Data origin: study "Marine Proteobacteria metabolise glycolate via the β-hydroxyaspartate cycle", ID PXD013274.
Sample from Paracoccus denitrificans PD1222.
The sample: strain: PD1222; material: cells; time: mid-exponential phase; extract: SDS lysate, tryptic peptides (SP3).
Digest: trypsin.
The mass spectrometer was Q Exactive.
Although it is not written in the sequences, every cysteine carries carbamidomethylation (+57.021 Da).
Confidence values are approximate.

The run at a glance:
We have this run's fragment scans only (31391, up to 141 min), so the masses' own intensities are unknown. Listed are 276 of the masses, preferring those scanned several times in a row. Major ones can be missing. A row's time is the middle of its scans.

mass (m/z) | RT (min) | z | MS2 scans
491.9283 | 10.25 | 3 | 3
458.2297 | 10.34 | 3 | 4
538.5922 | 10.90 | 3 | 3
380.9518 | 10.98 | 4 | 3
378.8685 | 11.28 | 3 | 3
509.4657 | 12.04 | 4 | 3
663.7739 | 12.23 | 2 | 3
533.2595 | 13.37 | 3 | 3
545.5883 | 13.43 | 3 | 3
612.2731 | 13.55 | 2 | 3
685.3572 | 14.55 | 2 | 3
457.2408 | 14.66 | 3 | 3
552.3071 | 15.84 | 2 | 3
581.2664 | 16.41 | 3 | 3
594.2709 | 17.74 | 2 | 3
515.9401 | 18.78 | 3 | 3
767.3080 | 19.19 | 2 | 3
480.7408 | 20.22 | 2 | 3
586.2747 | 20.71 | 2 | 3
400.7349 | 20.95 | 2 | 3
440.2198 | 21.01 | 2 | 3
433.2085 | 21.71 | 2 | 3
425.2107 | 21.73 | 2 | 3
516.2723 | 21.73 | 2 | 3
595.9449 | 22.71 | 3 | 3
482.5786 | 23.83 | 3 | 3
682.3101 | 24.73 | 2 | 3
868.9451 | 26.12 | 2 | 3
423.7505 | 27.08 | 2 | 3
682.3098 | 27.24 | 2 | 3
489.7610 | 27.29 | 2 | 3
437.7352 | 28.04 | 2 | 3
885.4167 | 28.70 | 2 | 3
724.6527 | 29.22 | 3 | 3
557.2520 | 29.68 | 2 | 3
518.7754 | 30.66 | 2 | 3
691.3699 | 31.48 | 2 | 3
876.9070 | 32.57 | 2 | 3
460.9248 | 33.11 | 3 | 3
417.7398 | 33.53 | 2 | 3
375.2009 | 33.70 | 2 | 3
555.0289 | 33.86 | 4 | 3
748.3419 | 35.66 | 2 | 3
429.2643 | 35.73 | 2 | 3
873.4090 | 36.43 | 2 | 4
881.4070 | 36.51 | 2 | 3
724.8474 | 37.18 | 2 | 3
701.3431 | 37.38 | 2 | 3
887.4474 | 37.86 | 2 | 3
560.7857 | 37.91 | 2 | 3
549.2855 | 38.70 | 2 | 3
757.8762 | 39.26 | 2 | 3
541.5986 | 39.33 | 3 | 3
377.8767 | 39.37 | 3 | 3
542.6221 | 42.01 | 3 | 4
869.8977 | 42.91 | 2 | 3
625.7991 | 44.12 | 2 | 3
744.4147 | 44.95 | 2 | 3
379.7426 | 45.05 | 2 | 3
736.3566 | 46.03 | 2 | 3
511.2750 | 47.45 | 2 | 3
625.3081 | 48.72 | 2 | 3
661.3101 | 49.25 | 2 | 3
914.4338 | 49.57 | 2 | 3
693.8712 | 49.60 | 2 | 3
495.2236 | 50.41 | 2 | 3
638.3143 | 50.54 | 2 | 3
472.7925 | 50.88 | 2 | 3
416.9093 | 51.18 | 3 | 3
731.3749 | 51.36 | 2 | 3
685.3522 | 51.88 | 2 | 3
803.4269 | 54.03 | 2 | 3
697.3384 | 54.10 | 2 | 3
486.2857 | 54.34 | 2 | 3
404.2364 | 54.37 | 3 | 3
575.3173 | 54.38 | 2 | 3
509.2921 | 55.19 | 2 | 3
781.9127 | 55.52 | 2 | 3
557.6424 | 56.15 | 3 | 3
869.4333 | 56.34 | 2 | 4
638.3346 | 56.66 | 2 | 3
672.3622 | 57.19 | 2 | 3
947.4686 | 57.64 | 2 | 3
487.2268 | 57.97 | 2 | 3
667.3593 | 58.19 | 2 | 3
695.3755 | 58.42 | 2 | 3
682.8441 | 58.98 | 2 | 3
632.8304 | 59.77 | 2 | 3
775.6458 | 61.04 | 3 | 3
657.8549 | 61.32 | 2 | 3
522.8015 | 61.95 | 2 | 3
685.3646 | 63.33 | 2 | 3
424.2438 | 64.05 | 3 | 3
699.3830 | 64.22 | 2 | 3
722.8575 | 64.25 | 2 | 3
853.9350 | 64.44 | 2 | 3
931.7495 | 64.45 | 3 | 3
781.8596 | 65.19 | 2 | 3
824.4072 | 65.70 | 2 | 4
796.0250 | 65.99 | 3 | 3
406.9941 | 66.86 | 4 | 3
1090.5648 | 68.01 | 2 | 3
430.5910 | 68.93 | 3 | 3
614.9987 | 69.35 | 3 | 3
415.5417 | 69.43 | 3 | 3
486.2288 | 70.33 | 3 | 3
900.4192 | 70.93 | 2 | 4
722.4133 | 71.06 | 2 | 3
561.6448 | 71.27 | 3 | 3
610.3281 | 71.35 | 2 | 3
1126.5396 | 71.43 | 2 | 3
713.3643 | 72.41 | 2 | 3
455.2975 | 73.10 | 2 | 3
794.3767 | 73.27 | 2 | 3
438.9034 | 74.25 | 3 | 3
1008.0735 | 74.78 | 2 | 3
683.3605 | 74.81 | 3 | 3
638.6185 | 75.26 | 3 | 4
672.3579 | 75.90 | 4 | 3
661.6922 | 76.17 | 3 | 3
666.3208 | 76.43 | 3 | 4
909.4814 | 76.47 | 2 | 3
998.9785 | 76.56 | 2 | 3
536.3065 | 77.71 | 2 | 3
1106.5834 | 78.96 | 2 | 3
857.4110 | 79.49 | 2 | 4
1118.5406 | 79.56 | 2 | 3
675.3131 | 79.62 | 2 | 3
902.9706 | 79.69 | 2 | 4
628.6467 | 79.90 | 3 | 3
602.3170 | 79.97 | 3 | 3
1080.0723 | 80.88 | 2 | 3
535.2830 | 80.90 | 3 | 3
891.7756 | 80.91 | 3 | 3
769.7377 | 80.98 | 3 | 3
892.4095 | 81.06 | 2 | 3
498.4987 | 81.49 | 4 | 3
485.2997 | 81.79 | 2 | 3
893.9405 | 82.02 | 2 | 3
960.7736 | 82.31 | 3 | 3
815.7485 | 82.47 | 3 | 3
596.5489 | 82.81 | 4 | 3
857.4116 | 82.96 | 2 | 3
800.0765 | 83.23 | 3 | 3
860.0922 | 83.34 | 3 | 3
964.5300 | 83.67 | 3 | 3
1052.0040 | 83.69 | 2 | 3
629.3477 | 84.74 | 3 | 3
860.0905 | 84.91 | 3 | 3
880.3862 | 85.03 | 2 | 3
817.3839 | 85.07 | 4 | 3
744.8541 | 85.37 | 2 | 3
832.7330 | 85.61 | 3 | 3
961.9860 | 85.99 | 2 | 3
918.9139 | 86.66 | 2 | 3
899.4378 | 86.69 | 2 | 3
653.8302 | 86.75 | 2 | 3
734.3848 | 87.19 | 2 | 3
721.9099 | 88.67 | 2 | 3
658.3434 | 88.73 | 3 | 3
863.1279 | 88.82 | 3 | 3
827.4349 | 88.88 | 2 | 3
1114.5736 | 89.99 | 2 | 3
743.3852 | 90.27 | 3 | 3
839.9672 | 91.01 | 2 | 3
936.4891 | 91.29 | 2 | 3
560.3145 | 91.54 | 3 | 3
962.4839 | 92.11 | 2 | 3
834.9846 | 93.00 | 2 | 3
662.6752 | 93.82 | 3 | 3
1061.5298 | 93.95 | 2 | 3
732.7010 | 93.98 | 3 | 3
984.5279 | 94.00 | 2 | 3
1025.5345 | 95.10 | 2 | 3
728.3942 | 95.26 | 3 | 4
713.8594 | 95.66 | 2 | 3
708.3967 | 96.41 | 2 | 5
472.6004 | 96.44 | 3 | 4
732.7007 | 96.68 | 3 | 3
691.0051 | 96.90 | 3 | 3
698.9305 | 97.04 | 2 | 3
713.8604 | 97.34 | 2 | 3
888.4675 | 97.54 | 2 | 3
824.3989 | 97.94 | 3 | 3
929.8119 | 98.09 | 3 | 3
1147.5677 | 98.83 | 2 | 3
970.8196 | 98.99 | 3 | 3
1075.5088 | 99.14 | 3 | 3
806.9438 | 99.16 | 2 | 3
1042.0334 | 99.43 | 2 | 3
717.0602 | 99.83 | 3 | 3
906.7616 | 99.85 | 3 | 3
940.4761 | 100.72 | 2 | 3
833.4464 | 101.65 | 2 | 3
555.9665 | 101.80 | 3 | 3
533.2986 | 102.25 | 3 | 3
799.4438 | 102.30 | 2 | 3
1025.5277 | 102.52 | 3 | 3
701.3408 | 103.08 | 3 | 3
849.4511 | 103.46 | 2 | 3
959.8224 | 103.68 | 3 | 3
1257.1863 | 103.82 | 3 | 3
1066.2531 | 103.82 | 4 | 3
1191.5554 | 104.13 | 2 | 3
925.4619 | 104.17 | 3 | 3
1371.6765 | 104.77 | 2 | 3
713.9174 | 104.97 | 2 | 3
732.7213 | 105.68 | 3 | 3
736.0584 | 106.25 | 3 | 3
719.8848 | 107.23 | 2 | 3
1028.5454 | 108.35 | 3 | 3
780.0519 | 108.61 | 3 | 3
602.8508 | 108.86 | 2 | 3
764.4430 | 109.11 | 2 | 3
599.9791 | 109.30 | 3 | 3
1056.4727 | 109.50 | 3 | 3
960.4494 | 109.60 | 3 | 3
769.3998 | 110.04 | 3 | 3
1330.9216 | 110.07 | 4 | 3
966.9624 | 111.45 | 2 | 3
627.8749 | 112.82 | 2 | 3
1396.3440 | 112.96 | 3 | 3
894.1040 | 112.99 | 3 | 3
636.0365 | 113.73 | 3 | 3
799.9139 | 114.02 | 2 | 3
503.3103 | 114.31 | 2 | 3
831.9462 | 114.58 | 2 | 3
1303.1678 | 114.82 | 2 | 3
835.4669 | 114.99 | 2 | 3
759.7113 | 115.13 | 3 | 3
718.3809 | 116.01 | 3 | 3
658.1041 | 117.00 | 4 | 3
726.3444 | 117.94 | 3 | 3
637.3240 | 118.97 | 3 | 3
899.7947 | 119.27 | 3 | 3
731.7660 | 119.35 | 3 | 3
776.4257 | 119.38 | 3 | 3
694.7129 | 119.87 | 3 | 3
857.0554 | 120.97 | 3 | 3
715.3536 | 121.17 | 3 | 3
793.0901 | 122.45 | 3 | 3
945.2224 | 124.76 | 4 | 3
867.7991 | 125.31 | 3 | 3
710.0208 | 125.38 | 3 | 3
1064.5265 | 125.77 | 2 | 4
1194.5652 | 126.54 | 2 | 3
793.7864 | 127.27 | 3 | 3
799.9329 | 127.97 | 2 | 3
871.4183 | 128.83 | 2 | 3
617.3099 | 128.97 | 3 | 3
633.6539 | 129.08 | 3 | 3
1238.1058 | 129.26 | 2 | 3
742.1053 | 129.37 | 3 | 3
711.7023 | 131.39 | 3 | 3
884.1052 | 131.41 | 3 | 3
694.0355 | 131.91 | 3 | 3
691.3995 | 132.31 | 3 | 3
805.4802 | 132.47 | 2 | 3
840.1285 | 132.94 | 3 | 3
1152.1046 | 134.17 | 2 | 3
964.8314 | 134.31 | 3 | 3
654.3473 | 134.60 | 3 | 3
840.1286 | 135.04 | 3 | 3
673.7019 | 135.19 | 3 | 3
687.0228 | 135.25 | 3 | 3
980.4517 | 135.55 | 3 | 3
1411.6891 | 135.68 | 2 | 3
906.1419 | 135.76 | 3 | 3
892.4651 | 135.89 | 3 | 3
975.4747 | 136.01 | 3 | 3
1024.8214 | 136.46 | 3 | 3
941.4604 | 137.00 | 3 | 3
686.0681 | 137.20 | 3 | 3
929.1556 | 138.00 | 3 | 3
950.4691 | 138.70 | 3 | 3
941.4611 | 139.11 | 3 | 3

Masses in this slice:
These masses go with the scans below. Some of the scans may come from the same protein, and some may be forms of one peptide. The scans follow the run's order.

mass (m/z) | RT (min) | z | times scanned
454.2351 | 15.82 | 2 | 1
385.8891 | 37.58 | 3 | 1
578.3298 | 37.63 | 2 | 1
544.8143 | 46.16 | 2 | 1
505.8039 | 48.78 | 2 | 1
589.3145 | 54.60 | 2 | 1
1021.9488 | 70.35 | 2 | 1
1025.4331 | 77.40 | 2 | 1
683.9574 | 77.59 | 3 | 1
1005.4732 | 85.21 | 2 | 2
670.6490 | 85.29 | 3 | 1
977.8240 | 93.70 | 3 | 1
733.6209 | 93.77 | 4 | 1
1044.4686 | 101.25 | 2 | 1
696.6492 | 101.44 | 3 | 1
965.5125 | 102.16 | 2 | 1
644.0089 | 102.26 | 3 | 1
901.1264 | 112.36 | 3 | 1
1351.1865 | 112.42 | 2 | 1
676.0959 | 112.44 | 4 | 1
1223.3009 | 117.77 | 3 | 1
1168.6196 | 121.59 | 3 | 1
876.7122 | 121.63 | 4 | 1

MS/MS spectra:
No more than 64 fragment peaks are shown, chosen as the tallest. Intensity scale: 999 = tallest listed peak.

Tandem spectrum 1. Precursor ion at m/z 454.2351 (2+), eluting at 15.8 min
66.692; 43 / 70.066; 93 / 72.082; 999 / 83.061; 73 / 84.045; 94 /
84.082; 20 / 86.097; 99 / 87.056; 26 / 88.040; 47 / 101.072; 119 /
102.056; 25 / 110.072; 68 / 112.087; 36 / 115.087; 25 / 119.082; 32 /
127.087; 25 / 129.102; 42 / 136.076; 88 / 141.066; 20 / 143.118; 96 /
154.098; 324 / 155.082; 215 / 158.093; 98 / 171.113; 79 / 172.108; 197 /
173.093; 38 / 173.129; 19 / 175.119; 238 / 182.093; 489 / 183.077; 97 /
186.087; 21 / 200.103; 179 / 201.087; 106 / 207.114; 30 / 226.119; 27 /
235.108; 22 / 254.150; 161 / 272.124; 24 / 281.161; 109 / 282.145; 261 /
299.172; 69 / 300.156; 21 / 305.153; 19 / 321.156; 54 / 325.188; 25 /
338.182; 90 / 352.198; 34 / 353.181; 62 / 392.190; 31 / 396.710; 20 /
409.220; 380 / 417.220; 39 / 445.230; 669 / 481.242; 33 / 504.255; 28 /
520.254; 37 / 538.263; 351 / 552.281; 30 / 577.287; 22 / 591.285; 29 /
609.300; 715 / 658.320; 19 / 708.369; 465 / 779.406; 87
Assignments:
| m/z | ion |
|---|---|
| 72.082 | Imm-V |
| 609.300 | y5 |
| 445.230 | p-H2O 2+ |
| 182.093 | b2-H2O |
| 708.369 | y6 |
| 409.220 | y3 |
| 538.263 | y4 |
| 282.145 | b3-NH3 |
| 175.119 | y1 |
| 172.108 | a2 |
| 200.103 | b2 |
| 101.072 | a1 |
| 281.161 | b3-H2O |
| 201.087 | int. AE |
| 158.093 | y1-NH3 |
| 183.077 | b2-NH3 |
| 143.118 | int. AV-CO |
| 84.045 | Imm-E-H2O |
| 338.182 | y2 |
| 136.076 | Imm-Y |
| 779.406 | y7 |
| 171.113 | int. AV |
| 299.172 | b3 |
| 353.181 | b4-NH3 |
| 321.156 | y2-NH3 |
| 173.093 | int. AE-CO |
| 520.254 | y4-H2O |
| 112.087 | Imm-R-NH3 |
| 352.198 | b4-H2O |
| 481.242 | b5-H2O |
| 392.190 | y3-NH3 |
| 207.114 | int. AY-CO |
| 552.281 | b6-H2O |
| 591.285 | y5-H2O |
| 102.056 | Imm-E |
| 272.124 | int. AEA |
| 235.108 | int. AY |
| 300.156 | int. VAE |
| 305.153 | y5 2+ |
Peptide: QAVAEAYR
Assignment confidence: 99%

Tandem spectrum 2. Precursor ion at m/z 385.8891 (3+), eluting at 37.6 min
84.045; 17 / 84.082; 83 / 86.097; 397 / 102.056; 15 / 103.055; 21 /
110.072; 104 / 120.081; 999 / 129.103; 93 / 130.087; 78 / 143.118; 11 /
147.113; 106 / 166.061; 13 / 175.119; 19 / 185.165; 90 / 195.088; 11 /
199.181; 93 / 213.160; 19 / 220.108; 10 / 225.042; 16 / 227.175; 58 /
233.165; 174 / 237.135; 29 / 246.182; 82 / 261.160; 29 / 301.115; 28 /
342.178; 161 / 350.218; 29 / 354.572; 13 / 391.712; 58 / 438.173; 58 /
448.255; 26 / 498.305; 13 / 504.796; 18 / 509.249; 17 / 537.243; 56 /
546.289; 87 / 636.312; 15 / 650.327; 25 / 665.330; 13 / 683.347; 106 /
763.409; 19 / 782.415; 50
Assignments:
| m/z | ion |
|---|---|
| 120.081 | Imm-F |
| 86.097 | Imm-L/I |
| 233.165 | a2 |
| 342.178 | y6 2+ |
| 147.113 | y1 |
| 683.347 | y6 |
| 110.072 | Imm-H |
| 199.181 | int. LI-CO |
| 129.103 | y1-H2O |
| 185.165 | int. IV-CO |
| 546.289 | y5 |
| 84.082 | Imm-K-NH3 |
| 246.182 | y2 |
| 130.087 | y1-NH3 |
| 438.173 | int. HGNE |
| 391.712 | y7 2+ |
| 227.175 | int. LI |
| 782.415 | y7 |
| 237.135 | int. VH |
| 350.218 | int. IVH |
| 261.160 | b2 |
| 301.115 | int. GNE |
| 448.255 | y8 2+ |
| 213.160 | int. IV |
| 504.796 | y9 2+ |
| 84.045 | Imm-E-H2O |
| 102.056 | Imm-E |
| 195.088 | int. HG |
Peptide: FLIVHGNEVK
Assignment confidence: 99%

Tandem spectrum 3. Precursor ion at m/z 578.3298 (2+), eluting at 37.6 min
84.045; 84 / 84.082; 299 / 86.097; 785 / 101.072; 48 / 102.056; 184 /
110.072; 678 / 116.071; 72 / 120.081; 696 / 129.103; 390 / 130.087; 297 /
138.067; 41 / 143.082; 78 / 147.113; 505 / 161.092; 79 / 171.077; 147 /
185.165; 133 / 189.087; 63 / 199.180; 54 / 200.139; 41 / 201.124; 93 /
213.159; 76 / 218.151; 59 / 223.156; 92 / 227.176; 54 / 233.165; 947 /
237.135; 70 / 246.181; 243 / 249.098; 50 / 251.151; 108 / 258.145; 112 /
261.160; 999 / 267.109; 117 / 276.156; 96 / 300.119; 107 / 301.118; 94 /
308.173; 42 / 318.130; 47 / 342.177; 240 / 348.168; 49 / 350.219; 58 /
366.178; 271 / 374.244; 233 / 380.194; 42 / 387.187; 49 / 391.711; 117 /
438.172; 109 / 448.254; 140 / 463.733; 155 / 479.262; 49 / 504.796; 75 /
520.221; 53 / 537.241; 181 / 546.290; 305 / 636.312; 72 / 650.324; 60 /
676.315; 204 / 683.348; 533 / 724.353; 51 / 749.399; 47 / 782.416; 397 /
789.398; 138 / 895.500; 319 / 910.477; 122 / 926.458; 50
Same neutral mass as scan 2, at another charge and at about the same time. Shared peaks include scan 2's y2, y5, y6, y6 2+, y7, y7 2+, y8 2+ and y9 2+.
Assignments:
| m/z | ion |
|---|---|
| 261.160 | b2 |
| 233.165 | a2 |
| 86.097 | Imm-L/I |
| 120.081 | Imm-F |
| 110.072 | Imm-H |
| 683.348 | y6 |
| 147.113 | y1 |
| 782.416 | y7 |
| 129.103 | y1-H2O |
| 895.500 | y8 |
| 546.290 | y5 |
| 84.082 | Imm-K-NH3 |
| 130.087 | y1-NH3 |
| 246.181 | y2 |
| 342.177 | y6 2+ |
| 374.244 | b3 |
| 102.056 | Imm-E |
| 448.254 | y8 2+ |
| 185.165 | int. IV-CO |
| 910.477 | b8 |
| 391.711 | y7 2+ |
| 438.172 | int. HGNE |
| 84.045 | Imm-E-H2O |
| 213.159 | int. IV |
| 504.796 | y9 2+ |
| 237.135 | int. VH |
| 350.219 | int. IVH |
| 199.180 | int. LI-CO |
| 227.176 | int. LI |
Peptide: FLIVHGNEVK
Assignment confidence: 99%

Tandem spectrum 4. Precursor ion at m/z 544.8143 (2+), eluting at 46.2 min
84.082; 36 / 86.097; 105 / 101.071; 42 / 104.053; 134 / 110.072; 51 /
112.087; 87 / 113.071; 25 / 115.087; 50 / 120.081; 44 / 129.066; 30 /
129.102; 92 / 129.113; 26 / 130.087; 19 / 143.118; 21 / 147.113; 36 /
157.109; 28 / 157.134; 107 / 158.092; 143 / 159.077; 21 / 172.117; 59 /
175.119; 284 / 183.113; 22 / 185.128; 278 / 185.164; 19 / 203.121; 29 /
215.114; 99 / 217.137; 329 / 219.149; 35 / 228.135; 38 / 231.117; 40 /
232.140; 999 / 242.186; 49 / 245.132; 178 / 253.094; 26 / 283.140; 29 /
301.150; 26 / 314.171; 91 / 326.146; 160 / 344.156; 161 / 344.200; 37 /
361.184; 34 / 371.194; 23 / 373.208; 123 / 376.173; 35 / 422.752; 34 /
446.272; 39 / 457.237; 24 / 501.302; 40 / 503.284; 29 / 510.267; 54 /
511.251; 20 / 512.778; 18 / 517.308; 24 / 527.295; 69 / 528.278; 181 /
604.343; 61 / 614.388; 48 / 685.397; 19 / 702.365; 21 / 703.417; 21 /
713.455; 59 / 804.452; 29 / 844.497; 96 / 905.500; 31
Assignments:
| m/z | ion |
|---|---|
| 217.137 | a2 |
| 245.132 | b2 |
| 104.053 | Imm-M |
| 373.208 | y3 |
| 86.097 | Imm-L/I |
| 844.497 | y7 |
| 129.102 | y1-H2O |
| 713.455 | y6 |
| 614.388 | y5 |
| 501.302 | y4 |
| 344.200 | int. LMV |
| 84.082 | Imm-K-NH3 |
| 147.113 | y1 |
| 376.173 | b3 |
| 422.752 | y7 2+ |
| 130.087 | y1-NH3 |
Peptide: MLMVLKPEK
Assignment confidence: 99%
Probable second peptide in the scan: GAVFVDHTTVSAAVTR, charge 3, m/z 544.29; its peaks: b2 129.066, y1 175.119, b3 228.135, y4 446.272, y5 517.308, y6 604.343, y9 905.500

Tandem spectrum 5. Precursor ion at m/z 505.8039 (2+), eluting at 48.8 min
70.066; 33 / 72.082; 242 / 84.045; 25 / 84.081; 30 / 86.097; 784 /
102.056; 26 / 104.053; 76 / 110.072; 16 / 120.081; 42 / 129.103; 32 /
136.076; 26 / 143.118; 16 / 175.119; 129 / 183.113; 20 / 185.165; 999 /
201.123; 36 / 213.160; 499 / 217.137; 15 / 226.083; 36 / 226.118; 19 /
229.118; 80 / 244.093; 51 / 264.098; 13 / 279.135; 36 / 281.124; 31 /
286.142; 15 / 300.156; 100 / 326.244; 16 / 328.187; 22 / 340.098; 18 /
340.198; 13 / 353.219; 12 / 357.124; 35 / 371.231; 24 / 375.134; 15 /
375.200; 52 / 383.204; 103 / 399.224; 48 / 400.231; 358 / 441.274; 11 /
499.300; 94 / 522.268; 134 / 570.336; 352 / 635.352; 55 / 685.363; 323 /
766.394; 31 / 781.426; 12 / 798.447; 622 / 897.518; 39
Assignments:
| m/z | ion |
|---|---|
| 185.165 | a2 |
| 86.097 | Imm-L/I |
| 798.447 | y7 |
| 213.160 | b2 |
| 400.231 | y3 |
| 570.336 | y5 |
| 685.363 | y6 |
| 72.082 | Imm-V |
| 175.119 | y1 |
| 383.204 | y3-NH3 |
| 300.156 | int. LDA |
| 499.300 | y4 |
| 229.118 | int. LD |
| 399.224 | int. VLDA |
| 897.518 | y8 |
| 201.123 | int. LD-CO |
| 70.066 | Imm-P |
| 84.045 | Imm-Q-NH3 |
| 328.187 | int. VLD |
| 226.118 | int. PQ |
| 326.244 | b3 |
| 286.142 | int. DAV |
| 781.426 | y7-NH3 |
| 441.274 | b4 |
Peptide: LVLDAVPQR
Assignment confidence: 99%

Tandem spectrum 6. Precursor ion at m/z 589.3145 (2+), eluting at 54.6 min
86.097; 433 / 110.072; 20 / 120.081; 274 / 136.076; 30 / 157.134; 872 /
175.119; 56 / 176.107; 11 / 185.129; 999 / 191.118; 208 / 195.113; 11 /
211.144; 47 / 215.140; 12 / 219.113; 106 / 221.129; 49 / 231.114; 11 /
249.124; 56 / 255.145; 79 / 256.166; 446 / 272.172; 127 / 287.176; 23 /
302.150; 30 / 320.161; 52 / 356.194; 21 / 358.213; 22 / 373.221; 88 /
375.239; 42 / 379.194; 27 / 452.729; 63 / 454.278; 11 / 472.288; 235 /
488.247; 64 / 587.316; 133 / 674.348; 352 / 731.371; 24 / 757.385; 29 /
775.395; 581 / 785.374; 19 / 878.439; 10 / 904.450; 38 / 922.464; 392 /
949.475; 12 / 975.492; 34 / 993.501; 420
Assignments:
| m/z | ion |
|---|---|
| 185.129 | b2 |
| 157.134 | a2 |
| 775.395 | y7 |
| 256.166 | b3 |
| 86.097 | Imm-L/I |
| 993.501 | y9 |
| 922.464 | y8 |
| 674.348 | y6 |
| 120.081 | Imm-F |
| 472.288 | y4 |
| 191.118 | int. AF-CO |
| 587.316 | y5 |
| 272.172 | y2 |
| 219.113 | int. AF |
| 373.221 | y3 |
| 255.145 | y2-NH3 |
| 488.247 | y9-H2O 2+ |
| 452.729 | y8-H2O 2+ |
| 249.124 | int. FT |
| 175.119 | y1 |
| 320.161 | int. AFT |
| 221.129 | int. FT-CO |
| 904.450 | y8-H2O |
| 975.492 | y9-H2O |
| 302.150 | int. AFT-H2O |
| 757.385 | y7-H2O |
| 379.194 | y7-H2O 2+ |
| 356.194 | y3-NH3 |
| 231.114 | int. FT-H2O |
| 454.278 | y4-H2O |
Peptide: ALAFTSDVTPR
Assignment confidence: 99%

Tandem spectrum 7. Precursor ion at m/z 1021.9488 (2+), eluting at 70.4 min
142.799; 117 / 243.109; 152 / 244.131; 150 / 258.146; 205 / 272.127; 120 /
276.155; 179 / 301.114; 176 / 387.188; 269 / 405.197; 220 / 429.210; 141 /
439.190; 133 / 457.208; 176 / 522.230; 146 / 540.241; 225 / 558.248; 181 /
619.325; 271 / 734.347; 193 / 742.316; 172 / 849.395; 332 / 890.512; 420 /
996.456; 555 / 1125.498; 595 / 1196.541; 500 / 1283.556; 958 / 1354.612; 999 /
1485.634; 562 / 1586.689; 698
Assignments:
| m/z | ion |
|---|---|
| 1354.612 | y12 |
| 1283.556 | y11 |
| 1586.689 | y14 |
| 1125.498 | y9 |
| 1485.634 | y13 |
| 996.456 | y8 |
| 1196.541 | y10 |
| 849.395 | y7 |
| 619.325 | y5 |
| 387.188 | y3-H2O |
| 540.241 | b7-H2O |
| 405.197 | y3 |
| 258.146 | y2-H2O |
| 734.347 | y6 |
| 558.248 | b7 |
| 276.155 | y2 |
| 457.208 | b6 |
| 742.316 | b9-H2O |
| 244.131 | a3 |
| 429.210 | a6 |
| 439.190 | b6-H2O |
| 272.127 | b3 |
Peptide: DGVGGATMASAEFDDTIEEK
Assignment confidence: 99%

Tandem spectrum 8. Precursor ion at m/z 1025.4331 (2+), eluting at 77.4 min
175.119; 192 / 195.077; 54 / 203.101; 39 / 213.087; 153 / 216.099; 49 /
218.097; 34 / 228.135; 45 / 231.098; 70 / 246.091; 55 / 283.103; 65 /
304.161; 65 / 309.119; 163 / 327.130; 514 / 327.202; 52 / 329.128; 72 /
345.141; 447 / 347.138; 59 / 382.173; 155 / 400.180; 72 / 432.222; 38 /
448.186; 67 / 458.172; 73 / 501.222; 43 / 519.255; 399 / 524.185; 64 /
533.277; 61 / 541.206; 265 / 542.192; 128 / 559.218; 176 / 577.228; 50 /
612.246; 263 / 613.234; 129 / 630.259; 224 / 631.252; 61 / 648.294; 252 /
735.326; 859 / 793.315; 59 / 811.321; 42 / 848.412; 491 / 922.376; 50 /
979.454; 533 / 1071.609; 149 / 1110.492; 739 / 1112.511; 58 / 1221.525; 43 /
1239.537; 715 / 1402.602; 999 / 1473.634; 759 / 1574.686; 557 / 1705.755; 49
Assignments:
| m/z | ion |
|---|---|
| 1402.602 | y11 |
| 735.326 | y6 |
| 1473.634 | y12 |
| 1110.492 | y9 |
| 1239.537 | y10 |
| 1574.686 | y13 |
| 979.454 | y8 |
| 327.130 | b3-H2O |
| 848.412 | y7 |
| 345.141 | b3 |
| 519.255 | y4 |
| 648.294 | y5 |
| 630.259 | b6-H2O |
| 175.119 | y1 |
| 559.218 | b5-H2O |
| 213.087 | b2-H2O |
| 458.172 | b4-H2O |
| 329.128 | int. TNM-H2O |
| 231.098 | b2 |
| 448.186 | int. TNMT |
| 304.161 | y2 |
| 347.138 | int. TNM |
| 793.315 | b7-H2O |
| 246.091 | int. NM |
| 577.228 | b5 |
| 216.099 | int. TN |
| 1221.525 | y10-H2O |
| 811.321 | b7 |
| 203.101 | a2 |
| 432.222 | y3 |
| 218.097 | int. NM-CO |
Peptide: ETNMTAYEMMLSESQER
Assignment confidence: 99%

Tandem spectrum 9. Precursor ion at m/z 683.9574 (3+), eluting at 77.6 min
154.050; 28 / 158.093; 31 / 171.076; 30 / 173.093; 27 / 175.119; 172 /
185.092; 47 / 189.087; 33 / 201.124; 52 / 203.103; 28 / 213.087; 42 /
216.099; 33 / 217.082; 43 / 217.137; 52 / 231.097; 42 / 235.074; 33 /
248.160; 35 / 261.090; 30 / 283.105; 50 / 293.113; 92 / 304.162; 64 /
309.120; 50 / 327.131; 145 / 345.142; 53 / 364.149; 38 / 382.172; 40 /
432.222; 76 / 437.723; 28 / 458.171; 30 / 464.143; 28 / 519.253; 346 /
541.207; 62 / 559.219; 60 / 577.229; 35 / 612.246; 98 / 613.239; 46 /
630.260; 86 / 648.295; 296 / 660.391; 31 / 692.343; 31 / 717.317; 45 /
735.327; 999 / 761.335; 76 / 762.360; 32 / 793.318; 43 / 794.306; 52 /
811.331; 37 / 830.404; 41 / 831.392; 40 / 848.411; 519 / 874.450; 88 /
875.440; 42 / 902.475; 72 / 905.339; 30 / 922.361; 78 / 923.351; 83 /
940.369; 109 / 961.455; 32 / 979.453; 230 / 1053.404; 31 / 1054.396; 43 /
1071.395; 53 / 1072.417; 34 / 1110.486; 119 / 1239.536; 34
The same neutral mass as scan 8, in a different charge state and at about the same time. Shared peaks include that scan's y3, y4, y5, y6, y7, y8, y9 and y10.
Assignments:
| m/z | ion |
|---|---|
| 735.327 | y6 |
| 848.411 | y7 |
| 519.253 | y4 |
| 648.295 | y5 |
| 979.453 | y8 |
| 175.119 | y1 |
| 327.131 | b3-H2O |
| 1110.486 | y9 |
| 940.369 | b8 |
| 293.113 | int. YE |
| 630.260 | b6-H2O |
| 923.351 | b8-NH3 |
| 922.361 | b8-H2O |
| 432.222 | y3 |
| 304.162 | y2 |
| 559.219 | b5-H2O |
| 345.142 | b3 |
| 201.124 | int. LS |
| 794.306 | b7-NH3 |
| 717.317 | y6-H2O |
| 793.318 | b7-H2O |
| 1054.396 | b9-NH3 |
| 217.082 | int. SE |
| 213.087 | b2-H2O |
| 231.097 | b2 |
| 830.404 | y7-H2O |
| 831.392 | y7-NH3 |
| 364.149 | int. AYE |
| 811.331 | b7 |
| 577.229 | b5 |
| 1239.536 | y10 |
| 216.099 | int. TN |
| 189.087 | int. SE-CO |
| 1053.404 | b9-H2O |
| 158.093 | y1-NH3 |
| 458.171 | b4-H2O |
| 261.090 | int. EM |
| 203.103 | a2 |
| 173.093 | int. TA |
Peptide: ETNMTAYEMMLSESQER
Assignment confidence: 99%

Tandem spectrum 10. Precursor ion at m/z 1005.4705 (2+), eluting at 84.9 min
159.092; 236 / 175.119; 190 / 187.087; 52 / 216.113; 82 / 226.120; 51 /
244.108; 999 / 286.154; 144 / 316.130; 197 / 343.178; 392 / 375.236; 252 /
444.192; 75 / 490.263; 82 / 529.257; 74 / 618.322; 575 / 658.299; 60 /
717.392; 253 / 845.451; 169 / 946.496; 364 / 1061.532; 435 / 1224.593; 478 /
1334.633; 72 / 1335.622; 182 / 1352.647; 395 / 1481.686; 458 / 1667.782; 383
Assignments:
| m/z | ion |
|---|---|
| 244.108 | b2 |
| 618.322 | y6 |
| 1224.593 | y11 |
| 1481.686 | y13 |
| 1061.532 | y10 |
| 1352.647 | y12 |
| 343.178 | b3 |
| 1667.782 | y14 |
| 946.496 | y9 |
| 717.392 | y7 |
| 375.236 | y3 |
| 159.092 | Imm-W |
| 316.130 | int. WE |
| 175.119 | y1 |
| 1335.622 | y12-NH3 |
| 845.451 | y8 |
| 286.154 | int. WV |
| 490.263 | y4 |
| 216.113 | a2 |
| 444.192 | int. WEQ |
| 529.257 | b4 |
| 1334.633 | y12-H2O |
| 658.299 | b5 |
Peptide: GWVWEQYDTQVGADTVR
Assignment confidence: 99%

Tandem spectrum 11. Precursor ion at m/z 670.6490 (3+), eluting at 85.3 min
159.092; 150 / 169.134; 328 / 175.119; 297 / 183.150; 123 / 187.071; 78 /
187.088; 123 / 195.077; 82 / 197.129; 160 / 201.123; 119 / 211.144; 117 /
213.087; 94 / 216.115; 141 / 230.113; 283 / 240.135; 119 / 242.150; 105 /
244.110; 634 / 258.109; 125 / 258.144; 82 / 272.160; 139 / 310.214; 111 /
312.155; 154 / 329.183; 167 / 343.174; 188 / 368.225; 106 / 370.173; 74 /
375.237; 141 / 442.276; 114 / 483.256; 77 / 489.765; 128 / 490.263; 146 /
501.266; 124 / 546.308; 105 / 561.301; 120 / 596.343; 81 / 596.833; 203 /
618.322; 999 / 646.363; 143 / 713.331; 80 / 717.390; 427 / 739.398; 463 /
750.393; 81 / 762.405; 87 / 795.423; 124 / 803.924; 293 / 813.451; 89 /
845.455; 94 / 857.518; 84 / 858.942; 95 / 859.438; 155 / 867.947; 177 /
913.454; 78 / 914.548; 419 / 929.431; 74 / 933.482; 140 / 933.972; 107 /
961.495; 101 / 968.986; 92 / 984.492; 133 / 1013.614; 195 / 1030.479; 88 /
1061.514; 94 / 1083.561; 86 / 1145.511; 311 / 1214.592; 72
Same neutral mass as scan 10, at another charge and at about the same time. The peaks in common include scan 10's b3, y1, y3, y4, y6, y7, y8 and y10.
Assignments:
| m/z | ion |
|---|---|
| 618.322 | y6 |
| 244.110 | b2 |
| 717.390 | y7 |
| 175.119 | y1 |
| 343.174 | b3 |
| 329.183 | int. TQV |
| 159.092 | Imm-W |
| 490.263 | y4 |
| 216.115 | a2 |
| 375.237 | y3 |
| 561.301 | y5 |
| 845.455 | y8 |
| 1061.514 | y10 |
Peptide: GWVWEQYDTQVGADTVR
Assignment confidence: 99%

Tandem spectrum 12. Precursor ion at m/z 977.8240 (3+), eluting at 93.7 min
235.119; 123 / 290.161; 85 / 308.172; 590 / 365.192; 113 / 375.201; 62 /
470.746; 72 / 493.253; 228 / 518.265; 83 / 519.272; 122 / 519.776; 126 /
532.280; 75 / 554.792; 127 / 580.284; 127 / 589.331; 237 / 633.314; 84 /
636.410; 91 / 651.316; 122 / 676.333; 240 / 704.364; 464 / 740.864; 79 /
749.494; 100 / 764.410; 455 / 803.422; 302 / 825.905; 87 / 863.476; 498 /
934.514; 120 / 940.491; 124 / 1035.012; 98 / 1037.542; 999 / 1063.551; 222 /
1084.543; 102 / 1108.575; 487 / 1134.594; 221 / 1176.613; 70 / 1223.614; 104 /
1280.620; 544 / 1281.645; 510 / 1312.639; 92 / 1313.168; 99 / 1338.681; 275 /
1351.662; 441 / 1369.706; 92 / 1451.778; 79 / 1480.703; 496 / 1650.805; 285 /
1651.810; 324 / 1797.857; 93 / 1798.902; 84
Assignments:
| m/z | ion |
|---|---|
| 1037.542 | y9 |
| 308.172 | b3 |
| 1280.620 | y12 |
| 1281.645 | b13 |
| 863.476 | b9 |
| 1480.703 | y14 |
| 1108.575 | y10 |
| 704.364 | y6 |
| 764.410 | b8 |
| 1351.662 | y13 |
| 1651.810 | y16 M+1 |
| 803.422 | y7 |
| 1650.805 | y16 |
| 1338.681 | b14 |
| 676.333 | y13 2+ |
| 589.331 | y5 |
| 493.253 | b5 |
| 1063.551 | b11 |
| 1134.594 | b12 |
| 554.792 | y10 2+ |
| 580.284 | b6 |
| 519.776 | y9 2+ M+1 |
| 940.491 | y8 |
| 235.119 | int. PH |
| 519.272 | y9 2+ |
| 651.316 | b7 |
| 934.514 | b10 |
| 365.192 | b4 |
| 1223.614 | y11 |
| 1084.543 | y21 2+ |
| 1035.012 | y20 2+ |
| 1797.857 | y17 |
| 1312.639 | y26 2+ |
| 825.905 | y16 2+ |
| 290.161 | b3-H2O |
| 633.314 | b7-H2O |
| 1451.778 | b15 |
| 740.864 | y14 2+ |
| 532.280 | b11 2+ |
| 470.746 | y8 2+ |
| 1176.613 | y23 2+ |
| 375.201 | y3 |
Peptide: GHLGQSALVAEAFGIEAGDAPHVDLTAER
Assignment confidence: 99%

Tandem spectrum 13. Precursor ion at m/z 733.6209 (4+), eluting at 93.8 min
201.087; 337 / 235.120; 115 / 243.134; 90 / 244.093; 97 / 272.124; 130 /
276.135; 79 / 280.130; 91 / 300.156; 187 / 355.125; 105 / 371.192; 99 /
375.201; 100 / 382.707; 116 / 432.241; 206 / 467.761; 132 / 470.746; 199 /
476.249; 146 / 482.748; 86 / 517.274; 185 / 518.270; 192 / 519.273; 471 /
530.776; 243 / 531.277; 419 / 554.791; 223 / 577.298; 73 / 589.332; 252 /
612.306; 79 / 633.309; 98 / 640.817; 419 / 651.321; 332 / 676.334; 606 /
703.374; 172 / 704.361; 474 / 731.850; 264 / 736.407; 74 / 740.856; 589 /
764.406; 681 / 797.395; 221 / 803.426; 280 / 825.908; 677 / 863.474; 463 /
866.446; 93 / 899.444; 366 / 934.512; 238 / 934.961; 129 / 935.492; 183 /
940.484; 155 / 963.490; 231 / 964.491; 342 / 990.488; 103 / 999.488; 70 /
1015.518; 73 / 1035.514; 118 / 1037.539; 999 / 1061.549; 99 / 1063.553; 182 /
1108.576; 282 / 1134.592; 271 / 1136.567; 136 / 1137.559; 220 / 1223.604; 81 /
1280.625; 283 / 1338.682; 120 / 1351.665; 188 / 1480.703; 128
The same neutral mass as scan 12, in a different charge state and at about the same time. The peaks in common include that scan's y10 2+, y11, y12, y13, y13 2+, y14, y14 2+ and y16 2+.
Assignments:
| m/z | ion |
|---|---|
| 1037.539 | y9 |
| 764.406 | b8 |
| 825.908 | y16 2+ |
| 676.334 | y13 2+ |
| 740.856 | y14 2+ |
| 704.361 | y6 |
| 519.273 | y9 2+ |
| 863.474 | b9 |
| 640.817 | y12 2+ |
| 899.444 | y17 2+ |
| 201.087 | int. AE |
| 651.321 | b7 |
| 1280.625 | y12 |
| 1108.576 | y10 |
| 803.426 | y7 |
| 1134.592 | b12 |
| 731.850 | y14-H2O 2+ |
| 589.332 | y5 |
| 934.512 | b10 |
| 554.791 | y10 2+ |
| 797.395 | y15 2+ |
| 432.241 | b9 2+ |
| 470.746 | y8 2+ |
| 1351.665 | y13 |
| 300.156 | int. VAE |
| 1063.553 | b11 |
| 940.484 | y8 |
| 476.249 | y4 |
| 467.761 | b10 2+ |
| 272.124 | int. AEA |
| 934.961 | y18 2+ |
| 1480.703 | y14 |
| 1338.682 | b14 |
| 382.707 | b8 2+ |
| 235.120 | int. PH |
| 375.201 | y3 |
| 371.192 | int. VAEA |
| 633.309 | b7-H2O |
| 244.093 | int. AGD |
| 243.134 | int. IE |
| 1223.604 | y11 |
| 612.306 | y11 2+ |
| 276.135 | int. AFG |
| 736.407 | a8 |
| 999.488 | y19 2+ |
Peptide: GHLGQSALVAEAFGIEAGDAPHVDLTAER
Assignment confidence: 99%

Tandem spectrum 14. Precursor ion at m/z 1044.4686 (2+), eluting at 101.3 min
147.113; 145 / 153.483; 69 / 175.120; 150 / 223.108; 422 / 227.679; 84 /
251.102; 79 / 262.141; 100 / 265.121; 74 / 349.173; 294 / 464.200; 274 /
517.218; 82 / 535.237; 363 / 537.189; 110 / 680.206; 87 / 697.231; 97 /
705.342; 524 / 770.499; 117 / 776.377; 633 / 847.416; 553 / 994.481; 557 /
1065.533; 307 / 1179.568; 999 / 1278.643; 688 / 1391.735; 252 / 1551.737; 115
Assignments:
| m/z | ion |
|---|---|
| 1179.568 | y12 |
| 1278.643 | y13 |
| 776.377 | y8 |
| 994.481 | y10 |
| 847.416 | y9 |
| 705.342 | y7 |
| 223.108 | a2 |
| 535.237 | y5 |
| 1065.533 | y11 |
| 349.173 | y3 |
| 464.200 | y4 |
| 1391.735 | y14 |
| 147.113 | y1 |
| 1551.737 | y15 |
| 537.189 | b5 |
| 262.141 | y2 |
| 697.231 | b6 |
| 680.206 | b6-NH3 |
| 517.218 | y5-H2O |
| 251.102 | b2 |
Peptide: SYDGNCLVNAFAAGLADSDK
Assignment confidence: 99%

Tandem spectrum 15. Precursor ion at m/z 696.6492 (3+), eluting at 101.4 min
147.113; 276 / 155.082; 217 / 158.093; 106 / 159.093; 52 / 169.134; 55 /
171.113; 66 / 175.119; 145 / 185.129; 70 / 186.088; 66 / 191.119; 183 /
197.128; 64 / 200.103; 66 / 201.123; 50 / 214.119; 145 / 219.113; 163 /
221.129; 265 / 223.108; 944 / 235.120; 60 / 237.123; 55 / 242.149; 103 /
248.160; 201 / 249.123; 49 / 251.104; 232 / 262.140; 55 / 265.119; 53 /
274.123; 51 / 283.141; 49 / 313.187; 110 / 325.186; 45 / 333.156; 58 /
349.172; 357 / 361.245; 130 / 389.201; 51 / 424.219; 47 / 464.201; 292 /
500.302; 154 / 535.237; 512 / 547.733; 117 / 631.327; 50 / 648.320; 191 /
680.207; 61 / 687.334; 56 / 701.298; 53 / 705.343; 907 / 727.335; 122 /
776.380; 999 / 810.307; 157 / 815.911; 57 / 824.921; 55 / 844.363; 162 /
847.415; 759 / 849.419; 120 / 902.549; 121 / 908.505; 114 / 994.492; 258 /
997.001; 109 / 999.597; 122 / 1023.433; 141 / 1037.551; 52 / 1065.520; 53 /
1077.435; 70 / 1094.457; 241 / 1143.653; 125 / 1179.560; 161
Same neutral mass as scan 14, in a different charge state and at about the same time. The peaks in common include scan 14's y4, y5, y7, y8, y9, y10, y11 and y12.
Assignments:
| m/z | ion |
|---|---|
| 776.380 | y8 |
| 223.108 | a2 |
| 705.343 | y7 |
| 847.415 | y9 |
| 535.237 | y5 |
| 349.172 | y3 |
| 464.201 | y4 |
| 147.113 | y1 |
| 994.492 | y10 |
| 1094.457 | b10 |
| 251.104 | b2 |
| 648.320 | y6 |
| 191.119 | int. AF-CO |
| 219.113 | int. AF |
| 1179.560 | y12 |
| 810.307 | b7 |
| 214.119 | int. VN |
| 1023.433 | b9 |
| 313.187 | int. AAGL |
| 158.093 | int. NA-CO |
| 242.149 | int. AGL |
| 1077.435 | b10-NH3 |
| 185.129 | int. LA |
| 200.103 | int. AAG |
| 186.088 | int. NA |
| 171.113 | int. GL |
| 680.207 | b6-NH3 |
| 333.156 | int. NAF |
| 687.334 | y7-H2O |
| 262.140 | y2 |
| 1065.520 | y11 |
| 274.123 | int. CL |
| 424.219 | y9 2+ |
Peptide: SYDGNCLVNAFAAGLADSDK
Assignment confidence: 99%

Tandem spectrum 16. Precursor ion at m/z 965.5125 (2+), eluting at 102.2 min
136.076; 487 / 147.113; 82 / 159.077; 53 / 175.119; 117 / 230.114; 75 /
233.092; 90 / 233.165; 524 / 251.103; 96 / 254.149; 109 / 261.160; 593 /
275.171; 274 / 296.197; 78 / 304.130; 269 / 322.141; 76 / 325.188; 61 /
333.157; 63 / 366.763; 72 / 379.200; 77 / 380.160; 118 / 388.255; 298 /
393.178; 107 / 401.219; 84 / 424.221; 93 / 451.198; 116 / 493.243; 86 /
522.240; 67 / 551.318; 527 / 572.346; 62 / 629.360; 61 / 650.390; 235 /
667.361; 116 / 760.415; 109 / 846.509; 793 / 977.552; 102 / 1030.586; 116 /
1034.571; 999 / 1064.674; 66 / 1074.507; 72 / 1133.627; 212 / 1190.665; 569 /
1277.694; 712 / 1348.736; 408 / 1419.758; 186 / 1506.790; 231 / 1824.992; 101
Assignments:
| m/z | ion |
|---|---|
| 1034.571 | y10 |
| 846.509 | y8 |
| 1277.694 | y13 |
| 261.160 | b2 |
| 1190.665 | y12 |
| 551.318 | y5 |
| 233.165 | a2 |
| 136.076 | Imm-Y |
| 1348.736 | y14 |
| 388.255 | y4 |
| 275.171 | y3 |
| 304.130 | int. YSA-H2O |
| 650.390 | y6 |
| 1506.790 | y16 |
| 1133.627 | y11 |
| 1419.758 | y15 |
| 393.178 | int. YSAA |
| 977.552 | y9 |
| 251.103 | int. YS |
| 424.221 | b3 |
| 233.092 | int. YS-H2O |
| 493.243 | b4-H2O |
| 147.113 | y1 |
| 296.197 | int. PVV |
| 322.141 | int. YSA |
| 230.114 | int. SAA |
| 572.346 | int. PVVYL |
| 159.077 | int. SA |
Peptide: IFYSAASGVGMPVVYLGAK
Assignment confidence: 99%

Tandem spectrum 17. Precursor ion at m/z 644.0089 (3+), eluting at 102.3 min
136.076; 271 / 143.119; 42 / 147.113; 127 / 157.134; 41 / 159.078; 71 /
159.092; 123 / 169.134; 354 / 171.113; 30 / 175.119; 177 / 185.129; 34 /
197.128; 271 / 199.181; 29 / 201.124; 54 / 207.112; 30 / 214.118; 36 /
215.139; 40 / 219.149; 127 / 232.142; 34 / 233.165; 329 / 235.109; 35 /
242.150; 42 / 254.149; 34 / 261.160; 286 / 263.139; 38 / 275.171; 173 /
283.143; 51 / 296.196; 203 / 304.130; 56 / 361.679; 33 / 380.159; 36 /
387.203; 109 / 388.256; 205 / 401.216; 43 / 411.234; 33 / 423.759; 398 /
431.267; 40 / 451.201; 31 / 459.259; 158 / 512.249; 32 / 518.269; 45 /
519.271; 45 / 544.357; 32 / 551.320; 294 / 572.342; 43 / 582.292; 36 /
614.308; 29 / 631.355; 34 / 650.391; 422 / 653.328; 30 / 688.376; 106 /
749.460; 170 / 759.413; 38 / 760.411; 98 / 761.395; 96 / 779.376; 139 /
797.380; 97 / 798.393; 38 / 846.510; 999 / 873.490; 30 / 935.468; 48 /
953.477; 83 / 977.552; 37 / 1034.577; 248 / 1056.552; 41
Same neutral mass as scan 16, in a different charge state and at about the same time. Recurring here: that scan's y1, y3, y4, y5, y6, y8, y9 and y10.
Assignments:
| m/z | ion |
|---|---|
| 846.510 | y8 |
| 650.391 | y6 |
| 423.759 | y8 2+ |
| 169.134 | int. PV-CO |
| 233.165 | a2 |
| 551.320 | y5 |
| 261.160 | b2 |
| 197.128 | int. PV |
| 136.076 | Imm-Y |
| 1034.577 | y10 |
| 388.256 | y4 |
| 296.196 | int. PVV |
| 275.171 | y3 |
| 749.460 | y7 |
| 459.259 | int. PVVY |
| 779.376 | b8-H2O |
| 147.113 | y1 |
| 797.380 | b8 |
| 953.477 | b10 |
| 159.078 | int. SA |
| 201.124 | y2-NH3 |
| 935.468 | b10-H2O |
| 572.342 | int. PVVYL |
| 242.150 | int. LGA |
| 143.119 | int. LG-CO |
| 263.139 | int. VY |
| 977.552 | y9 |
| 214.118 | int. GVG |
| 582.292 | b5 |
| 171.113 | int. LG |
| 653.328 | b6 |
Peptide: IFYSAASGVGMPVVYLGAK
Assignment confidence: 99%

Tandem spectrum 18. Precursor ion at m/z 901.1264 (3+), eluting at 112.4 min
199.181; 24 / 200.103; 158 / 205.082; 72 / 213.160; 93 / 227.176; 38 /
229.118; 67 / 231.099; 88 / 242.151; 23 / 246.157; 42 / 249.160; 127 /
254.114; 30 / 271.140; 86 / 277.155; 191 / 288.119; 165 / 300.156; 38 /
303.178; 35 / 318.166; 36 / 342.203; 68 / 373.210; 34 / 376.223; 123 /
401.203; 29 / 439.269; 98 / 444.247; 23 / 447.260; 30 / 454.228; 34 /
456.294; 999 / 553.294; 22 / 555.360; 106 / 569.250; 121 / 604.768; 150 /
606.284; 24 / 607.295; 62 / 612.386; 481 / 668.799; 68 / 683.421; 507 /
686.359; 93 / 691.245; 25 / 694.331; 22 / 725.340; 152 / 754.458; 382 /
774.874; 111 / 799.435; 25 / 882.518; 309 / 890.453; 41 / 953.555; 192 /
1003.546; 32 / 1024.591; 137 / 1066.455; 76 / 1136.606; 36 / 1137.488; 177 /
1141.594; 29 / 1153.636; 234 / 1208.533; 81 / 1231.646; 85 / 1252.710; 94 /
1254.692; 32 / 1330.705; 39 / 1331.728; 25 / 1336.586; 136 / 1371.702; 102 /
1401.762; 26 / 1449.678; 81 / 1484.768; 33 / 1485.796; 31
Assignments:
| m/z | ion |
|---|---|
| 456.294 | y4 |
| 683.421 | y7 |
| 612.386 | y6 |
| 754.458 | y8 |
| 882.518 | y9 |
| 1153.636 | y12 |
| 953.555 | y10 |
| 277.155 | b2 |
| 1137.488 | b10 |
| 200.103 | int. AQ |
| 1024.591 | y11 |
| 1336.586 | b12 |
| 249.160 | a2 |
| 376.223 | b3 |
| 555.360 | y5 |
| 439.269 | y4-NH3 |
| 1252.710 | y13 |
| 213.160 | int. LV |
| 271.140 | int. AAQ |
| 1449.678 | b13 |
| 1208.533 | b11 |
| 1066.455 | b9 |
| 342.203 | int. LVE |
| 229.118 | int. VE |
| 607.295 | b5 |
| 246.157 | y2 |
| 300.156 | int. VEA |
| 1136.606 | y12-NH3 |
| 447.260 | b4 |
| 242.151 | int. QL |
| 694.331 | b6 |
Peptide: YLVACSEENAAQLVEAAQAAGVPLAR
Assignment confidence: 99%

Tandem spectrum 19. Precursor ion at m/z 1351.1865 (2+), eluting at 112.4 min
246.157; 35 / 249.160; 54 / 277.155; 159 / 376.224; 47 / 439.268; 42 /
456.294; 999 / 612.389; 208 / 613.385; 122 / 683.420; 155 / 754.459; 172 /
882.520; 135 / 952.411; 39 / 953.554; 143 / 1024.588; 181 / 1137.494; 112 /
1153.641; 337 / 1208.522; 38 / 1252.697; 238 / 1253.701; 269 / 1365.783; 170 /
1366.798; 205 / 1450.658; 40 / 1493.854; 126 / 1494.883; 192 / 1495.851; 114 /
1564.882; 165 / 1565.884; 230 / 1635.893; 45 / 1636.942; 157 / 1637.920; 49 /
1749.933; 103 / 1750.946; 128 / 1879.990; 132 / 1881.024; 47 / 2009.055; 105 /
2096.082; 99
The same neutral mass as scan 18, at another charge and at about the same time. The peaks in common include that scan's y6, y7, y8, y9, y10, y11, y12 and y13.
Assignments:
| m/z | ion |
|---|---|
| 456.294 | y4 |
| 1153.641 | y12 |
| 1253.701 | y13 M+1 |
| 1252.697 | y13 |
| 1565.884 | y16 M+1 |
| 612.389 | y6 |
| 1366.798 | y14 M+1 |
| 1024.588 | y11 |
| 754.459 | y8 |
| 1365.783 | y14 |
| 1564.882 | y16 |
| 277.155 | b2 |
| 683.420 | y7 |
| 953.554 | y10 |
| 882.520 | y9 |
| 1750.946 | y18 M+1 |
| 1493.854 | y15 |
| 1137.494 | b10 |
| 1749.933 | y18 |
| 249.160 | a2 |
| 376.224 | b3 |
| 1635.893 | y17 |
| 439.268 | y4-NH3 |
| 952.411 | b8 |
| 1208.522 | b11 |
| 246.157 | y2 |
Peptide: YLVACSEENAAQLVEAAQAAGVPLAR
Assignment confidence: 99%

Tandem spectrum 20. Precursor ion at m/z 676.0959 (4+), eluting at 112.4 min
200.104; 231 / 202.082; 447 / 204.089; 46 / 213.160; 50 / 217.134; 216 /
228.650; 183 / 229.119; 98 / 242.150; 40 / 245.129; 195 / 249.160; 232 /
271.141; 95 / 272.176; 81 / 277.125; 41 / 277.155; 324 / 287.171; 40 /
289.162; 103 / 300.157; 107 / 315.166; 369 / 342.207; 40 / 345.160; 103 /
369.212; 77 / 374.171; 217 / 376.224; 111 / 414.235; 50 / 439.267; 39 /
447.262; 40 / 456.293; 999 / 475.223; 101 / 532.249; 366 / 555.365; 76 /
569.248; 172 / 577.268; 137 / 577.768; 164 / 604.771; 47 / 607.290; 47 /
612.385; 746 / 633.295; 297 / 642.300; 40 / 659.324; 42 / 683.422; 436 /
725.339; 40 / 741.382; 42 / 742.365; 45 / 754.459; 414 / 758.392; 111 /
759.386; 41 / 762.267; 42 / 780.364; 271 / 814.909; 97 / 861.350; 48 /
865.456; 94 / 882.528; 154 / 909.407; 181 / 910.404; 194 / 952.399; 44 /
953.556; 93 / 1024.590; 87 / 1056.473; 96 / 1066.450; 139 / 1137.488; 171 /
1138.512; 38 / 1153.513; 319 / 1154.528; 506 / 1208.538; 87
Same neutral mass as scan 18, in a different charge state and at about the same time. The peaks in common include scan 18's y4, y5, y6, y7, y8, y9, y10 and y11.
Assignments:
| m/z | ion |
|---|---|
| 456.293 | y4 |
| 612.385 | y6 |
| 683.422 | y7 |
| 754.459 | y8 |
| 277.155 | b2 |
| 249.160 | a2 |
| 200.104 | int. AQ |
| 228.650 | y4 2+ |
| 1137.488 | b10 |
| 882.528 | y9 |
| 1066.450 | b9 |
| 376.224 | b3 |
| 300.157 | int. VEA |
| 229.119 | int. VE |
| 271.141 | int. AAQ |
| 953.556 | y10 |
| 1208.538 | b11 |
| 1024.590 | y11 |
| 555.365 | y5 |
| 213.160 | int. LV |
| 607.290 | b5 |
| 952.399 | b8 |
| 242.150 | int. QL |
| 447.262 | b4 |
| 439.267 | y4-NH3 |
Peptide: YLVACSEENAAQLVEAAQAAGVPLAR
Assignment confidence: 99%
Probable second peptide in the scan: SNLVGMGVIPFEFTGGENR, charge 3, m/z 675.34; its peaks: b2 202.082, y2 289.162, b3 315.166, b4 414.235, y4 475.223, y5 532.249, y6 633.295, b7 659.324, b8 758.392, y7 780.364, y8 909.407, y9 1056.473

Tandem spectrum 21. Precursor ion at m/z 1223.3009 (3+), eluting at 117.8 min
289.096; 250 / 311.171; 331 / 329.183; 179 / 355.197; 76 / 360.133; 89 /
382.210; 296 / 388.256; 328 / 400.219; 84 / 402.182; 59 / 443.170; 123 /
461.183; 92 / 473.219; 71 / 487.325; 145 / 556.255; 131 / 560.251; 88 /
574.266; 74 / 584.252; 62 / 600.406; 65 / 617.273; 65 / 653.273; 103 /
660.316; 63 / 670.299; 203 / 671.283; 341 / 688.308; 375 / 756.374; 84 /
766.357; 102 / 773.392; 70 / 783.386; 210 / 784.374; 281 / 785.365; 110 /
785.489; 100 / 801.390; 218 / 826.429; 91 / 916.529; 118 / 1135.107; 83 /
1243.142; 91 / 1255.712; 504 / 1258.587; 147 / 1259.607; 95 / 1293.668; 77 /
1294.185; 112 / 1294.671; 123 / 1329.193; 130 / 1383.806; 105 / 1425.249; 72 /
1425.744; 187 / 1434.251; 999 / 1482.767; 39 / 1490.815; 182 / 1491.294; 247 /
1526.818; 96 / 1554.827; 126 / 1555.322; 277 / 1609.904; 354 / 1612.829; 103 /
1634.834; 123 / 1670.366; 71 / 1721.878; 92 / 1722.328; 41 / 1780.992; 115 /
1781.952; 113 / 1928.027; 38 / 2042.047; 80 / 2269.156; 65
Assignments:
| m/z | ion |
|---|---|
| 1434.251 | y27 2+ |
| 1255.712 | y12 |
| 688.308 | b7 |
| 1609.904 | y15 |
| 671.283 | b7-NH3 |
| 311.171 | b3-H2O |
| 388.256 | y4 |
| 382.210 | b4-H2O |
| 784.374 | b8-NH3 |
| 1555.322 | y30 2+ M+1 |
| 289.096 | int. ACG |
| 801.390 | b8 |
| 783.386 | b8-H2O |
| 670.299 | b7-H2O |
| 1425.744 | y27-NH3 2+ |
| 329.183 | b3 |
| 487.325 | y5 |
| 1329.193 | y25 2+ |
| 1554.827 | y30 2+ |
| 1634.834 | y31 2+ |
| 916.529 | y9 |
| 1383.806 | y13 |
| 785.489 | y8 |
| 1243.142 | y23 2+ |
| 360.133 | int. ACGA |
| 560.251 | b5 |
| 400.219 | b4 |
| 1135.107 | y21 2+ |
| 1293.668 | y24 2+ |
| 355.197 | int. PEK |
| 1425.249 | y27-H2O 2+ |
| 1670.366 | y32 2+ |
| 617.273 | b6 |
| 600.406 | y6 |
| 660.316 | a7 |
| 402.182 | int. CGAL |
| 1928.027 | y18 |
Peptide: NLTACGALPLATTDNLNFGNPEKPEIMGQLVGAIK
Assignment confidence: 99%

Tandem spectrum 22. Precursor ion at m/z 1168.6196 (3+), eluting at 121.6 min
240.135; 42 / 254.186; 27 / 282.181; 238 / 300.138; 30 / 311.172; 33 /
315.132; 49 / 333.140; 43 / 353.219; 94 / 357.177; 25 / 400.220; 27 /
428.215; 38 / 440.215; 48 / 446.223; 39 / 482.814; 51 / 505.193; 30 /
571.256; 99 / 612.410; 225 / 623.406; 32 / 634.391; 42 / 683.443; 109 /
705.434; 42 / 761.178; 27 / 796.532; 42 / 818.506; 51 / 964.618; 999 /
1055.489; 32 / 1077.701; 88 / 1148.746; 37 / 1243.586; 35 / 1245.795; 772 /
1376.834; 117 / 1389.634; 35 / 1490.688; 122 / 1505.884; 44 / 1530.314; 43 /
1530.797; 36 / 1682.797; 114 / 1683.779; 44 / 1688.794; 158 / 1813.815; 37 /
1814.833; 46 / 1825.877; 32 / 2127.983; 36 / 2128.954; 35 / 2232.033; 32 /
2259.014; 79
Assignments:
| m/z | ion |
|---|---|
| 964.618 | y10 |
| 1245.795 | y13 |
| 282.181 | int. PAL |
| 612.410 | y6 |
| 1688.794 | b15 |
| 1490.688 | b13 |
| 1376.834 | y14 |
| 683.443 | y7 |
| 571.256 | int. PAAAEM |
| 353.219 | int. ALPA |
| 1077.701 | y11 |
| 2259.014 | b21 |
| 482.814 | y10 2+ |
| 440.215 | int. PAAAE |
| 1505.884 | y15 |
| 333.140 | int. SSSA |
| 796.532 | y8 |
| 240.135 | int. PAA |
| 446.223 | b5 |
| 428.215 | b5-H2O |
| 1148.746 | y12 |
| 2127.983 | b20 |
| 1389.634 | b12 |
| 311.172 | int. PAAA |
| 623.406 | y13 2+ |
| 1055.489 | b20-H2O 2+ |
| 300.138 | int. MPA |
| 505.193 | int. PEYD |
| 357.177 | b4-H2O |
Peptide: LSSSAPEYDRPWTPTPAAAEMPALPAIAPIAALK
Assignment confidence: 90%

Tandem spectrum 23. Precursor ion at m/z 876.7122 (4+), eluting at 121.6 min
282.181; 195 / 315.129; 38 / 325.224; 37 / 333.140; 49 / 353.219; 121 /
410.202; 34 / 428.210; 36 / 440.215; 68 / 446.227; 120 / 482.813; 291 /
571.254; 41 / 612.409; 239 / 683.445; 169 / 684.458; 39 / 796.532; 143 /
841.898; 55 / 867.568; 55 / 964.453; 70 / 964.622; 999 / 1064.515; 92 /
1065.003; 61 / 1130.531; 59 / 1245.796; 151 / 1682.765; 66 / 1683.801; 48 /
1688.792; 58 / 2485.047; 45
The same neutral mass as scan 22, in a different charge state and at about the same time. Shared peaks include that scan's b5, b15, y6, y7, y8, y10, y10 2+ and y13.
Assignments:
| m/z | ion |
|---|---|
| 964.622 | y10 |
| 482.813 | y10 2+ |
| 612.409 | y6 |
| 282.181 | int. PAL |
| 683.445 | y7 |
| 1245.796 | y13 |
| 796.532 | y8 |
| 353.219 | int. ALPA |
| 446.227 | b5 |
| 1064.515 | b20 2+ |
| 964.453 | b18 2+ |
| 440.215 | int. PAAAE |
| 1688.792 | b15 |
| 867.568 | y9 |
| 333.140 | int. SSSA |
| 571.254 | int. PAAAEM |
| 428.210 | b5-H2O |
Peptide: LSSSAPEYDRPWTPTPAAAEMPALPAIAPIAALK
Assignment confidence: 90%

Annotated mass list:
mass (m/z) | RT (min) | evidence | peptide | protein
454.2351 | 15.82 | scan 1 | QAVAEAYR | purL
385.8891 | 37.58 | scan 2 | FLIVHGNEVK | purL
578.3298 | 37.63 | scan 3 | FLIVHGNEVK | purL
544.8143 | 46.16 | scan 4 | MLMVLKPEK | purL
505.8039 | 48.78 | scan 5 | LVLDAVPQR | purL
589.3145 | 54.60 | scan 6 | ALAFTSDVTPR | purL
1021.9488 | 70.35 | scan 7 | DGVGGATMASAEFDDTIEEK | purL
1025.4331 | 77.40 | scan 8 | ETNMTAYEMMLSESQER | purL
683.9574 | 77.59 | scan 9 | ETNMTAYEMMLSESQER | purL
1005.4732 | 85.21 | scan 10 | GWVWEQYDTQVGADTVR | purL
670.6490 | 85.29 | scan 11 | GWVWEQYDTQVGADTVR | purL
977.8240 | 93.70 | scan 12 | GHLGQSALVAEAFGIEAGDAPHVDLTAER | purL
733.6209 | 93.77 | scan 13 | GHLGQSALVAEAFGIEAGDAPHVDLTAER | purL
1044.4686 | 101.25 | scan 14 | SYDGNCLVNAFAAGLADSDK | purL
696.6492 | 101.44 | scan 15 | SYDGNCLVNAFAAGLADSDK | purL
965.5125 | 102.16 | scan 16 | IFYSAASGVGMPVVYLGAK | purL
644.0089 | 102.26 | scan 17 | IFYSAASGVGMPVVYLGAK | purL
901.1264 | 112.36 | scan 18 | YLVACSEENAAQLVEAAQAAGVPLAR | purL
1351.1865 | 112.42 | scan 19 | YLVACSEENAAQLVEAAQAAGVPLAR | purL
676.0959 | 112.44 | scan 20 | YLVACSEENAAQLVEAAQAAGVPLAR | purL
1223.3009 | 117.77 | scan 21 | NLTACGALPLATTDNLNFGNPEKPEIMGQLVGAIK | purL
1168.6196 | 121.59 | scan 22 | LSSSAPEYDRPWTPTPAAAEMPALPAIAPIAALK | purL
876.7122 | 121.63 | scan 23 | LSSSAPEYDRPWTPTPAAAEMPALPAIAPIAALK | purL

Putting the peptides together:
- Scans 1, 2, 3, 4, 5, 6, 7, 8, 9, 10, 11, 12, 13, 14, 15, 16, 17, 18, 19, 20, 21, 22 and 23: 14 peptides of Phosphoribosylformylglycinamidine synthase subunit PurL (purL, A1B943). These scans cover residues 172-210, 214-233, 289-323, 350-359, 367-400, 412-428, 445-455, 467-509, 575-603 and 660-685 of its 723 residues.